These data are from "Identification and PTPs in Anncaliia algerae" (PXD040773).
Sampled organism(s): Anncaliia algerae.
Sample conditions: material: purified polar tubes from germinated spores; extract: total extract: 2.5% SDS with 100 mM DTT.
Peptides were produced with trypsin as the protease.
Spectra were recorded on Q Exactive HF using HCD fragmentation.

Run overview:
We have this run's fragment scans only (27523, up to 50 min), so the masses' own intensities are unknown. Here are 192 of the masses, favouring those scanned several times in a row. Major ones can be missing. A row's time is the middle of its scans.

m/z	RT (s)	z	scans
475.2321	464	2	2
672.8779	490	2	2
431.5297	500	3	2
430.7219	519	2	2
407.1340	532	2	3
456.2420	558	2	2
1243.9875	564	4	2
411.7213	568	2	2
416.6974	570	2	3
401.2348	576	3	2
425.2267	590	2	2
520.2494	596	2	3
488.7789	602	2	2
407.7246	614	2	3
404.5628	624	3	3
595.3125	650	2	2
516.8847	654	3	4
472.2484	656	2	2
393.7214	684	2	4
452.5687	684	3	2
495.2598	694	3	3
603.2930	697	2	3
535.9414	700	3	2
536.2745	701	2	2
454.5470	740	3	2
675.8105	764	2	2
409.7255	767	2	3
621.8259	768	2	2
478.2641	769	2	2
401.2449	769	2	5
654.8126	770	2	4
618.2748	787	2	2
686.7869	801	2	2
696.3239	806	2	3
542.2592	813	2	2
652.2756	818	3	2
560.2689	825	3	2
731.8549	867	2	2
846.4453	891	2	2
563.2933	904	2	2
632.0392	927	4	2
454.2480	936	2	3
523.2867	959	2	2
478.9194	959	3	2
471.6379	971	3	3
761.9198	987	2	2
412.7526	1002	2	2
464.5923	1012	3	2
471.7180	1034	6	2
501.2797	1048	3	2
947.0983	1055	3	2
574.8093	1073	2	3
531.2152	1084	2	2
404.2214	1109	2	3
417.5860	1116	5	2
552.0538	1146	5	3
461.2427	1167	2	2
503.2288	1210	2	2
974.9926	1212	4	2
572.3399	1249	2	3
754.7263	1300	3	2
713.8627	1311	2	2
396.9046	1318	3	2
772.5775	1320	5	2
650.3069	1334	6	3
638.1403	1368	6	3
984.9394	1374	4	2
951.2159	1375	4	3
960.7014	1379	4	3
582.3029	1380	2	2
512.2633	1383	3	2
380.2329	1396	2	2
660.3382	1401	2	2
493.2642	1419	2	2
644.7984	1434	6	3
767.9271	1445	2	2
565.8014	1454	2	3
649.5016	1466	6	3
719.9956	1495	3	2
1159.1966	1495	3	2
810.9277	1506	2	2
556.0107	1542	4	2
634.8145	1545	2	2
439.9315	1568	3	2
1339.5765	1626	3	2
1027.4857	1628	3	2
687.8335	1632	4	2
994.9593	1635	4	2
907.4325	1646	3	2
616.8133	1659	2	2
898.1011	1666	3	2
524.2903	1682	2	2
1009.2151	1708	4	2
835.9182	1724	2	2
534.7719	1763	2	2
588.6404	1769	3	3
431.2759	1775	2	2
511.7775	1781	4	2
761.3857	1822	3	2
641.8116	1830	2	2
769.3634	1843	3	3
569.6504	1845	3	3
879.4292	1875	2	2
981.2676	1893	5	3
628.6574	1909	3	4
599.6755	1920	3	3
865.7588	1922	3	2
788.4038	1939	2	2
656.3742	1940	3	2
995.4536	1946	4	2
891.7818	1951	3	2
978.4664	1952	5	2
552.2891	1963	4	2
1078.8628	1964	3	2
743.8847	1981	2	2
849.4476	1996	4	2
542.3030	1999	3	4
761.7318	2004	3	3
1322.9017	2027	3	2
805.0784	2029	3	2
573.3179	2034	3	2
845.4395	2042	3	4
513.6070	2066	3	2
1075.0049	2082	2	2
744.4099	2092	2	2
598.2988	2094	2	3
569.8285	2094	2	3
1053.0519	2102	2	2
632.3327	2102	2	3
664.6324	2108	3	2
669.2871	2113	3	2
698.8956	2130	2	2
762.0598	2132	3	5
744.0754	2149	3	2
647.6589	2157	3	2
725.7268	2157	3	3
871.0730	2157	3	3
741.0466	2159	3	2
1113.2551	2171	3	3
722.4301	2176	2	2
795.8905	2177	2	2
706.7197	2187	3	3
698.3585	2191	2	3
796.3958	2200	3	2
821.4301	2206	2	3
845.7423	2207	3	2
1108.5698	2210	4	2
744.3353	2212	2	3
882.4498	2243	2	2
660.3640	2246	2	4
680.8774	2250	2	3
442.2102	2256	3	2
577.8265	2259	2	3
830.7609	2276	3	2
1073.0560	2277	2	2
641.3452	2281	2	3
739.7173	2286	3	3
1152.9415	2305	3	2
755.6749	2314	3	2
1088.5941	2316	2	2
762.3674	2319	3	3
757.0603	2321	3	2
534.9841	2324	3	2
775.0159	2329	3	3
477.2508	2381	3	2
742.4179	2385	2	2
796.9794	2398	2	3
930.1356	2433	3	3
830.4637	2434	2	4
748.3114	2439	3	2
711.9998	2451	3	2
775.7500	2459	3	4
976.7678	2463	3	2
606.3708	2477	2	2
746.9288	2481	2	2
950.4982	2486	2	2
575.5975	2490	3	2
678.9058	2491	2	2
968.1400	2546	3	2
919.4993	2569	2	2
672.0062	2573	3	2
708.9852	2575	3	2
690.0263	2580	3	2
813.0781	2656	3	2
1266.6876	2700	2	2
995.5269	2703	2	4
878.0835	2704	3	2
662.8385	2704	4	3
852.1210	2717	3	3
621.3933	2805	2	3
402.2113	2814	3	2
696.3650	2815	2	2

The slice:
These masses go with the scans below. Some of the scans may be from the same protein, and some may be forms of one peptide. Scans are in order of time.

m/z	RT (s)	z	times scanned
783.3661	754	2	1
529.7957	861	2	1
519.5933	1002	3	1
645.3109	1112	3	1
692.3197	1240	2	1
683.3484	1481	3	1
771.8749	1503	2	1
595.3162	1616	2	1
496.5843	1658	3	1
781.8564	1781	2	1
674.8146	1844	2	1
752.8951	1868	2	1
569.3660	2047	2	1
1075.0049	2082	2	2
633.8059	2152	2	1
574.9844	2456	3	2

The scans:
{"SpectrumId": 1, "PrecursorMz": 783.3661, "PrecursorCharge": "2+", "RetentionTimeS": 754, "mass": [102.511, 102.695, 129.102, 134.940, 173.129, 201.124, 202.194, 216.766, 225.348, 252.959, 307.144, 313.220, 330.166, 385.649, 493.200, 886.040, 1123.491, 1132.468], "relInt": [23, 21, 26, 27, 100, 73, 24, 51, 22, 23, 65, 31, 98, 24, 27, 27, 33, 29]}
Ions assigned: 307.144 is y2, 1123.491 is y9, 201.124 is b2, 330.166 is b3, 129.102 is y1-H2O, 173.129 is a2
Top hit: TVEISQHATYEC[+57.0215]K
Est. probability: 0.90
Source protein: Ribosomal protein L37a (H312_02280, A0A059EZL8)

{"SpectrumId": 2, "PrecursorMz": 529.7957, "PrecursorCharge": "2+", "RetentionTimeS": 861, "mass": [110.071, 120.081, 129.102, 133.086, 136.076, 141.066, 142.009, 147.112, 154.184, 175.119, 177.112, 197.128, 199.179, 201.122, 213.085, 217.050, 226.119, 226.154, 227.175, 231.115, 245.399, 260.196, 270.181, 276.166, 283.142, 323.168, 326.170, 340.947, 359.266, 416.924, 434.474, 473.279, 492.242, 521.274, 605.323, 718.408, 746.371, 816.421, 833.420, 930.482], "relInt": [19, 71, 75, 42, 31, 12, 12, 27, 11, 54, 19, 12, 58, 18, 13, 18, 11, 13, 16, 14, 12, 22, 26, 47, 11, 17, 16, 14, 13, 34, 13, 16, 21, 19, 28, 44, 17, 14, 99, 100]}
Ions assigned: 175.119 is y1, 276.166 is y2, 492.242 is y4, 605.323 is y5, 718.408 is y6, 930.482 is y8, 226.154 is b2, 323.168 is b3-H2O, 521.274 is parent-NH3++, 326.170 is PDL internal
Top hit: KPDLLSETR
Est. probability: 0.99
Source protein: RRM domain-containing protein (H312_00469, A0A059F5C9)

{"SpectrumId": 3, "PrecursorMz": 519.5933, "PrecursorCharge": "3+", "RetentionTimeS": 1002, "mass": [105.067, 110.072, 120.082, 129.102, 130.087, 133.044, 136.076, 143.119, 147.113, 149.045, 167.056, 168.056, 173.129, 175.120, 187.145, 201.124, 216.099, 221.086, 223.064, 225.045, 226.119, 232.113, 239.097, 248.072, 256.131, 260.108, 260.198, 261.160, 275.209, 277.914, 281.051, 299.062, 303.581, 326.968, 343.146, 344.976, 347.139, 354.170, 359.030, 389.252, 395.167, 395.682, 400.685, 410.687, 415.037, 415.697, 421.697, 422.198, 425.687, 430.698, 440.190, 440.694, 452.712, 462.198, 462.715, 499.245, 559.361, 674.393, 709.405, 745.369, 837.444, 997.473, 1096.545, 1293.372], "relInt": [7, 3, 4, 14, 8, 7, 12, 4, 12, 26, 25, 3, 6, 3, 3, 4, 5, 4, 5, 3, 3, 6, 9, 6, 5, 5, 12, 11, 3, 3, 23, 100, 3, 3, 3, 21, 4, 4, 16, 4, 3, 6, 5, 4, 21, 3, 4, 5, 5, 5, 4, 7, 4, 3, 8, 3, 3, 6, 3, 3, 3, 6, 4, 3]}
Ions assigned: 147.113 is y1, 275.209 is y2, 389.252 is y3, 559.361 is y5, 674.393 is y6, 837.444 is y7, 997.473 is y8, 499.245 is y8++, 1096.545 is y9, 201.124 is b2, 129.102 is y1-H2O, 130.087 is y1-NH3, 343.146 is b3-H2O, 173.129 is a2, 133.044 is imm C(cam), 136.076 is imm Y
Top hit: LSC[+57.0215]VVC[+57.0215]YDAVNKK selected as M+1
Est. probability: 0.90
Source protein: Uncharacterized protein (H312_00599, A0A059F4R1)

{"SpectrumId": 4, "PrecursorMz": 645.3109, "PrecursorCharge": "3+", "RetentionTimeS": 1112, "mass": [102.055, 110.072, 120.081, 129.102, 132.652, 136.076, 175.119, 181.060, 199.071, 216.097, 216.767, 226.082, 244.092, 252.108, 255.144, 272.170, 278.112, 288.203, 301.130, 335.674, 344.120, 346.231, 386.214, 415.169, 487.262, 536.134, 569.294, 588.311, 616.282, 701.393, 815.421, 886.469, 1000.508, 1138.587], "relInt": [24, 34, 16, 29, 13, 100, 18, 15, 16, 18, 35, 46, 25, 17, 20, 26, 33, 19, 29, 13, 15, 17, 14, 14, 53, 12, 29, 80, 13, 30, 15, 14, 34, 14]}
Ions assigned: 175.119 is y1, 272.170 is y2, 386.214 is y3, 487.262 is y4, 588.311 is y5, 701.393 is y6, 815.421 is y7, 886.469 is y8, 1000.508 is y9, 569.294 is y10++, 244.092 is b2, 255.144 is y2-NH3, 226.082 is b2-H2O, 616.282 is b5-H2O, 102.055 is a1, 216.097 is a2, 252.108 is HN internal, 278.112 is NY internal, 301.130 is YH internal, 415.169 is YHN internal, 110.072 is imm H, 136.076 is imm Y
Top hit: ENYNLYHNANLTTNPR
Est. probability: 0.99
Source protein: RRM domain-containing protein (H312_00469, A0A059F5C9)

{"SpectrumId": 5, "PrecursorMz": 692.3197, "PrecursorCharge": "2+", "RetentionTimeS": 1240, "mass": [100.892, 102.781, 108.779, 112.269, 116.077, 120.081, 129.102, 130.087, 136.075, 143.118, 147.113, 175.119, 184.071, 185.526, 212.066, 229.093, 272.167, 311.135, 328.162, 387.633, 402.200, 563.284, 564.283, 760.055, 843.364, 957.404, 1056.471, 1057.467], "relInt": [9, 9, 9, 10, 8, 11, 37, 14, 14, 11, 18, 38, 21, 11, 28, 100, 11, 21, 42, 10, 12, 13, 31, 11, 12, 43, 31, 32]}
Ions assigned: 175.119 is y1, 843.364 is y6, 957.404 is y7, 1056.471 is y8, 229.093 is b2, 328.162 is b3, 212.066 is b2-NH3, 311.135 is b3-NH3, 120.081 is imm F, 136.075 is imm Y, 1057.467 is y8 isotope
Top hit: NNVVNYENFDR
Est. probability: 0.99
Source protein: phenylalanine--tRNA ligase (H312_01676, A0A059F0S2)

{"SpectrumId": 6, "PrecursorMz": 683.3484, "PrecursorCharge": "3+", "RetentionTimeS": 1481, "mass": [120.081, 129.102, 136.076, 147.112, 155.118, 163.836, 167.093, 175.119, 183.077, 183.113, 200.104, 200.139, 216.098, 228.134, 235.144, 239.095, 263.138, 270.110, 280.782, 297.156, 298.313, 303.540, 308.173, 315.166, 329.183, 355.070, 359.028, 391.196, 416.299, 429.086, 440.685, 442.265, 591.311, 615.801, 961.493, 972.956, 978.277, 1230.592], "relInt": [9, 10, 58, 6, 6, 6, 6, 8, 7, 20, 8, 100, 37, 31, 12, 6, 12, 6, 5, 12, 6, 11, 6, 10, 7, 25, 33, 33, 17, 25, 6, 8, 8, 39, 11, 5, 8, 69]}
Ions assigned: 147.112 is y1, 416.299 is y3, 961.493 is y8, 1230.592 is y11, 615.801 is y11++, 228.134 is b2, 391.196 is b3, 591.311 is b5, 129.102 is y1-H2O, 200.139 is a2, 216.098 is TN internal, 235.144 is YV-CO internal, 263.138 is YV internal, 270.110 is PGD internal, 297.156 is VTN-H2O internal, 315.166 is VTN internal, 329.183 is TNI internal, 136.076 is imm Y
Top hit: NLYVTNIPGDATEEDIRK
Est. probability: 0.90
Source protein: RRM domain-containing protein (H312_00469, A0A059F5C9)

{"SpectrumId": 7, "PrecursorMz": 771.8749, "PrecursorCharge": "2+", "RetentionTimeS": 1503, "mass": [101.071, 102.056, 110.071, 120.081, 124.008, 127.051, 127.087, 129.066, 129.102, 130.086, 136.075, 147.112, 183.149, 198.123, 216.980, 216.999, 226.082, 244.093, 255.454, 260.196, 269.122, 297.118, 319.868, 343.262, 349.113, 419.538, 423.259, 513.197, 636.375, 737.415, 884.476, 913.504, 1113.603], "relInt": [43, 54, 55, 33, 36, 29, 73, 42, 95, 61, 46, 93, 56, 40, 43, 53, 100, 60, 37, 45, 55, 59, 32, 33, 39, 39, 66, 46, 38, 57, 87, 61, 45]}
Ions assigned: 147.112 is y1, 260.196 is y2, 423.259 is y3, 636.375 is y5, 737.415 is y6, 884.476 is y7, 1113.603 is y9, 244.093 is b2, 129.102 is y1-H2O, 130.086 is y1-NH3, 226.082 is b2-H2O, 297.118 is b3-H2O, 513.197 is b5-H2O, 102.056 is a1, 101.071 is imm Q, 120.081 is imm F, 136.075 is imm Y
Top hit: ENADTQFTNVYIK
Est. probability: 0.99
Source protein: RRM domain-containing protein (H312_00469, A0A059F5C9)

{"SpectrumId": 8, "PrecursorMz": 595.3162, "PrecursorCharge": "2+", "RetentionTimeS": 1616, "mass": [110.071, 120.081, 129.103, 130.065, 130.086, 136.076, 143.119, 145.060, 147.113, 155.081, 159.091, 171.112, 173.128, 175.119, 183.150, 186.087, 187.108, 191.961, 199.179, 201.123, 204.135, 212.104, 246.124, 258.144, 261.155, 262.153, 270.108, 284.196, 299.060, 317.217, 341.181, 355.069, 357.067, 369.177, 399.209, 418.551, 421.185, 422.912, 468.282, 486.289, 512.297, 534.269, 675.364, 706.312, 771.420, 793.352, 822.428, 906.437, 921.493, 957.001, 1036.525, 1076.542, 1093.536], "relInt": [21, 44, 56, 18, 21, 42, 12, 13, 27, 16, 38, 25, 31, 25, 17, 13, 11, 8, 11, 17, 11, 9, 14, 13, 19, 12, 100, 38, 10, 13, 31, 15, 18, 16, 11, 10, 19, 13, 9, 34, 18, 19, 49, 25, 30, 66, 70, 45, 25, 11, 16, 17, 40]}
Ions assigned: 147.113 is y1, 261.155 is y2, 421.185 is y3, 534.269 is y4, 706.312 is y6, 793.352 is y7, 906.437 is y8, 1076.542 is y10, 171.112 is b2, 284.196 is b3, 129.103 is y1-H2O, 130.086 is y1-NH3, 143.119 is a2, 258.144 is LSG internal
Top hit: LGILSGDLC[+57.0215]NK
Est. probability: 0.99
Source protein: phenylalanine--tRNA ligase (H312_01676, A0A059F0S2)

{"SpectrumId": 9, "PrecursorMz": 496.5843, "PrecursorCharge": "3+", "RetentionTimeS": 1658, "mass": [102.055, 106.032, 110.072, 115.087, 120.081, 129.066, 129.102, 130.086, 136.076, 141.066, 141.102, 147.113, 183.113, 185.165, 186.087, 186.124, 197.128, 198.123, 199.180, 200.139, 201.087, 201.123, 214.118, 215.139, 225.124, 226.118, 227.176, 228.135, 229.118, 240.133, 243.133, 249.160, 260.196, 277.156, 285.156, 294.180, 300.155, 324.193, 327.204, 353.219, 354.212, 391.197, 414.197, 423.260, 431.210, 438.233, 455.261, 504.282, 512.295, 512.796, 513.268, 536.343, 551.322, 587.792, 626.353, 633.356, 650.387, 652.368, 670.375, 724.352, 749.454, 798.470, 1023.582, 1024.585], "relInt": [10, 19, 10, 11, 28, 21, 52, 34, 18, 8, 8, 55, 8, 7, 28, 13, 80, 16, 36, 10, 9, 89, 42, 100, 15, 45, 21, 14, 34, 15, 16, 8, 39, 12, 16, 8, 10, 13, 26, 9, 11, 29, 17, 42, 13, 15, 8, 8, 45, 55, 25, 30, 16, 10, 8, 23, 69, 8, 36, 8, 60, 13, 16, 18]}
Ions assigned: 147.113 is y1, 294.180 is y2, 724.352 is y6, 431.210 is y7++, 587.792 is y10++, 201.087 is b2, 129.102 is y1-H2O, 130.086 is y1-NH3, 277.156 is y2-NH3, 504.282 is y4-H2O, 102.055 is a1, 110.072 is imm H, 120.081 is imm F
Top hit: EAIAELHDSDLFK
Est. probability: 0.90
Source protein: RRM domain-containing protein (H312_00469, A0A059F5C9)

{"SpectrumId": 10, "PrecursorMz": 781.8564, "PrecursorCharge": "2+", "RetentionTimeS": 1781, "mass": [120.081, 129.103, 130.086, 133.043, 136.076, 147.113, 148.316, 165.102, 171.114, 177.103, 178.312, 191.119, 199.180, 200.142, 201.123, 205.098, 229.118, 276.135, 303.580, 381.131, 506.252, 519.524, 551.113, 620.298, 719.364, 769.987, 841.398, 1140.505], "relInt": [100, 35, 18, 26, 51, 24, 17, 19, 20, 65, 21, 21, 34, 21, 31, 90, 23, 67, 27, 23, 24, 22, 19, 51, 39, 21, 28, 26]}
Ions assigned: 147.113 is y1, 506.252 is y5, 620.298 is y6, 719.364 is y7, 1140.505 is y10, 205.098 is b2, 276.135 is b3, 129.103 is y1-H2O, 130.086 is y1-NH3, 201.123 is y2-NH3, 177.103 is a2, 120.081 is imm F, 133.043 is imm C(cam)
Top hit: GFAFC[+57.0215]NFVNSNSAK
Est. probability: 0.99
Source protein: RRM domain-containing protein (H312_00469, A0A059F5C9)

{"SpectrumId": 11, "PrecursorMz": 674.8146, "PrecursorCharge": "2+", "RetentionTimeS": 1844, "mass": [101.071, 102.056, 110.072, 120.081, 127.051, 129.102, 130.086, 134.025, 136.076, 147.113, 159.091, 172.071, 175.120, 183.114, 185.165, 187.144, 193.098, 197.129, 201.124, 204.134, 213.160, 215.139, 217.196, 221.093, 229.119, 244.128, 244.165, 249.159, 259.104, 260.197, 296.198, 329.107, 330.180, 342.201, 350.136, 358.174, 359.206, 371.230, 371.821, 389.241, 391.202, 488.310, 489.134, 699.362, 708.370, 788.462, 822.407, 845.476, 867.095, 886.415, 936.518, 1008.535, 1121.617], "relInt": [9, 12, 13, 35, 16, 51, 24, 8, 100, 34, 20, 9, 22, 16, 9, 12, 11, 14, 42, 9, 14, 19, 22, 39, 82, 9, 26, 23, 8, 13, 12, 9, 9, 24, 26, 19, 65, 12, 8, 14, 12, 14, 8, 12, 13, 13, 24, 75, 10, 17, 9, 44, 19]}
Ions assigned: 147.113 is y1, 244.165 is y2, 391.202 is y3, 886.415 is y7, 221.093 is b2, 350.136 is b3, 129.102 is y1-H2O, 130.086 is y1-NH3, 708.370 is y6-CH4SO, 193.098 is a2, 102.056 is imm E, 120.081 is imm F, 136.076 is imm Y
Top hit: YGEINSFFM[+15.9949]PK
Est. probability: 0.99
Source protein: RRM domain-containing protein (H312_00469, A0A059F5C9)
Looks chimeric with: IDLYGSNVVEIK (2+, m/z 675.37): 229.119 is b2, 260.197 is y2, 342.201 is b3, 389.241 is y3, 488.310 is y4, 845.476 is y8, 1008.535 is y9, 1121.617 is y10

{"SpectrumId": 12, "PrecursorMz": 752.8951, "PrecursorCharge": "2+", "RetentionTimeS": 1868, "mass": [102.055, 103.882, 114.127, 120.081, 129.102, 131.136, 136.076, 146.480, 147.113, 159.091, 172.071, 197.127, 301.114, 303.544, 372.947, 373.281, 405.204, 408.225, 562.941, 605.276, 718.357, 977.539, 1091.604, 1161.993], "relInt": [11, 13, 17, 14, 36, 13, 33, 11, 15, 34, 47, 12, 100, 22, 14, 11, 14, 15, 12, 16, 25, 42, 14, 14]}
Ions assigned: 147.113 is y1, 373.281 is y3, 172.071 is b2, 301.114 is b3, 129.102 is y1-H2O, 605.276 is PC[+57.0215]YAL internal, 718.357 is PC[+57.0215]YALL internal, 102.055 is imm E, 136.076 is imm Y
Top hit: NGEINPC[+57.0215]YALLIK
Est. probability: 0.99
Source protein: Uncharacterized protein (H312_00599, A0A059F4R1)

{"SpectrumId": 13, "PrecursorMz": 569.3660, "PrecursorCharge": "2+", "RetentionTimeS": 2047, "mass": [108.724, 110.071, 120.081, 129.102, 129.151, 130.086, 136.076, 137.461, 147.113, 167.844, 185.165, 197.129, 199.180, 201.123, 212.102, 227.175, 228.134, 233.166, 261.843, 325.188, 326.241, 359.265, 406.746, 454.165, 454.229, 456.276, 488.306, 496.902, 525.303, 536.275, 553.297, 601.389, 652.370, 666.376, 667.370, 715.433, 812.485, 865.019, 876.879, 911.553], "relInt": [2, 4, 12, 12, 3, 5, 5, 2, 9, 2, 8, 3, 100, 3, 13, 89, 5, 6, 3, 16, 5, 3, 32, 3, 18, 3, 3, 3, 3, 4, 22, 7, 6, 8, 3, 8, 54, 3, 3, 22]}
Ions assigned: 147.113 is y1, 359.265 is y3, 488.306 is y4, 601.389 is y5, 715.433 is y6, 812.485 is y7, 406.746 is y7++, 911.553 is y8, 456.276 is y8++, 227.175 is b2, 326.241 is b3, 129.102 is y1-H2O, 130.086 is y1-NH3, 199.180 is a2, 197.129 is VP internal, 212.102 is PN internal, 228.134 is NL internal, 325.188 is PNL internal, 454.229 is PNLE internal, 553.297 is PNLEV internal, 666.376 is PNLEVL internal
Top hit: LIVPNLEVLK
Est. probability: 0.99
Source protein: Uncharacterized protein (H312_00599, A0A059F4R1)

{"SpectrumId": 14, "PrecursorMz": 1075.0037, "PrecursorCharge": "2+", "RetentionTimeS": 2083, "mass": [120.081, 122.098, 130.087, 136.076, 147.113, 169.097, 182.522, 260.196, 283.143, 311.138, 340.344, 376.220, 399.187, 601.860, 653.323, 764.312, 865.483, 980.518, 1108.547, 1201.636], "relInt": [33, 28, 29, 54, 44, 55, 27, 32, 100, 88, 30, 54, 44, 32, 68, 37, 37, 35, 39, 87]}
Ions assigned: 147.113 is y1, 376.220 is y3, 653.323 is y5, 865.483 is y7, 980.518 is y8, 1108.547 is y9, 311.138 is b2, 130.087 is y1-NH3, 283.143 is a2, 120.081 is imm F, 136.076 is imm Y
Top hit: YFASGEESAVQDLVNYTQK
Est. probability: 0.90
Source protein: Uncharacterized protein (H312_00599, A0A059F4R1)

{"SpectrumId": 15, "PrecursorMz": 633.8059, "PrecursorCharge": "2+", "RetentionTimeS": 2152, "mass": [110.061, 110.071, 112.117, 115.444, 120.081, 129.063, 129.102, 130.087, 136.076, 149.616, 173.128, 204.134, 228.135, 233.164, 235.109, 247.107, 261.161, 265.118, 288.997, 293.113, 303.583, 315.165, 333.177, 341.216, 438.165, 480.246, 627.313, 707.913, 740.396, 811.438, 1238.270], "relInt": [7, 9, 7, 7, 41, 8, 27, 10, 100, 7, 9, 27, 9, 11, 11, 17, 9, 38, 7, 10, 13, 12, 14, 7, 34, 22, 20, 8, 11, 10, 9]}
Ions assigned: 204.134 is y2, 333.177 is y3, 480.246 is y4, 627.313 is y5, 740.396 is y6, 811.438 is y7, 293.113 is b2, 129.102 is y1-H2O, 130.087 is y1-NH3, 315.165 is y3-H2O, 438.165 is b3-H2O, 265.118 is a2, 233.164 is LF-CO internal, 235.109 is YA internal, 261.161 is LF internal, 120.081 is imm F, 136.076 is imm Y
Top hit: EYYALFFEGK
Est. probability: 0.99
Source protein: Uncharacterized protein (H312_00599, A0A059F4R1)

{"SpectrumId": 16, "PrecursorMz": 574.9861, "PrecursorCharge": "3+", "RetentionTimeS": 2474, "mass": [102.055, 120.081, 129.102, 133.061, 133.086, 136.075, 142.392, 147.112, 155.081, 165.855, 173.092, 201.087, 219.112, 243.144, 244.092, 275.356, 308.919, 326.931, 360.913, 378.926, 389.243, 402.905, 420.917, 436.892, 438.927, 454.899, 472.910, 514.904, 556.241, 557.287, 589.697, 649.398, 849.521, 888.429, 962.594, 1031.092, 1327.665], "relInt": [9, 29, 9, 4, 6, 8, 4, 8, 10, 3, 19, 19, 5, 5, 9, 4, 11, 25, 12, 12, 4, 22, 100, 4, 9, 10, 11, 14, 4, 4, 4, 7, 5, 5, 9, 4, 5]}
Ions assigned: 147.112 is y1, 389.243 is y3, 649.398 is y5, 849.521 is y7, 962.594 is y8, 201.087 is b2, 129.102 is y1-H2O, 173.092 is a2, 102.055 is imm E, 120.081 is imm F
Top hit: AEFADQVLSLFINKK
Est. probability: 0.90
Source protein: RRM domain-containing protein (H312_00469, A0A059F5C9)

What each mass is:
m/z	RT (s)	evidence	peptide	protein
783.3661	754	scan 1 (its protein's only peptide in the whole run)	TVEISQHATYEC[+57.0215]K	Ribosomal protein L37a (A0A059EZL8) (rests on one peptide)
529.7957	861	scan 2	KPDLLSETR	RRM domain-containing protein (A0A059F5C9)
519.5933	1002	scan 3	LSC[+57.0215]VVC[+57.0215]YDAVNKK selected as M+1	Uncharacterized protein (A0A059F4R1)
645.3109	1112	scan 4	ENYNLYHNANLTTNPR	RRM domain-containing protein (A0A059F5C9)
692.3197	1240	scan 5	NNVVNYENFDR	phenylalanine--tRNA ligase (A0A059F0S2)
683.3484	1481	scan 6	NLYVTNIPGDATEEDIRK	RRM domain-containing protein (A0A059F5C9)
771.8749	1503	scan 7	ENADTQFTNVYIK	RRM domain-containing protein (A0A059F5C9)
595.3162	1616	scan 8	LGILSGDLC[+57.0215]NK	phenylalanine--tRNA ligase (A0A059F0S2)
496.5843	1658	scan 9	EAIAELHDSDLFK	RRM domain-containing protein (A0A059F5C9)
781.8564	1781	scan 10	GFAFC[+57.0215]NFVNSNSAK	RRM domain-containing protein (A0A059F5C9)
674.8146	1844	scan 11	YGEINSFFM[+15.9949]PK	RRM domain-containing protein (A0A059F5C9)
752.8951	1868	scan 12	NGEINPC[+57.0215]YALLIK	Uncharacterized protein (A0A059F4R1)
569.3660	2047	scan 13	LIVPNLEVLK	Uncharacterized protein (A0A059F4R1)
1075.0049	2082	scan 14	YFASGEESAVQDLVNYTQK	Uncharacterized protein (A0A059F4R1)
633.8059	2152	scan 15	EYYALFFEGK	Uncharacterized protein (A0A059F4R1)
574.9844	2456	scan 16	AEFADQVLSLFINKK	RRM domain-containing protein (A0A059F5C9)

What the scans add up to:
- Scans 2, 4, 6, 7, 9, 10, 11 and 16: 8 peptides of RRM domain-containing protein (H312_00469, A0A059F5C9). These scans cover residues 182-194, 212-222, 230-256, 293-310, 380-395, 403-411 and 440-454 of its 485 residues.
- Scans 3, 12, 13, 14 and 15: 5 peptides of Uncharacterized protein (H312_00599, A0A059F4R1). These scans cover residues 38-47, 72-90, 96-108, 159-168 and 227-239 of its 368 residues.
- Scans 5 and 8: 2 peptides of phenylalanine--tRNA ligase (H312_01676, A0A059F0S2). These scans cover residues 299-309 and 503-513 of its 538 residues.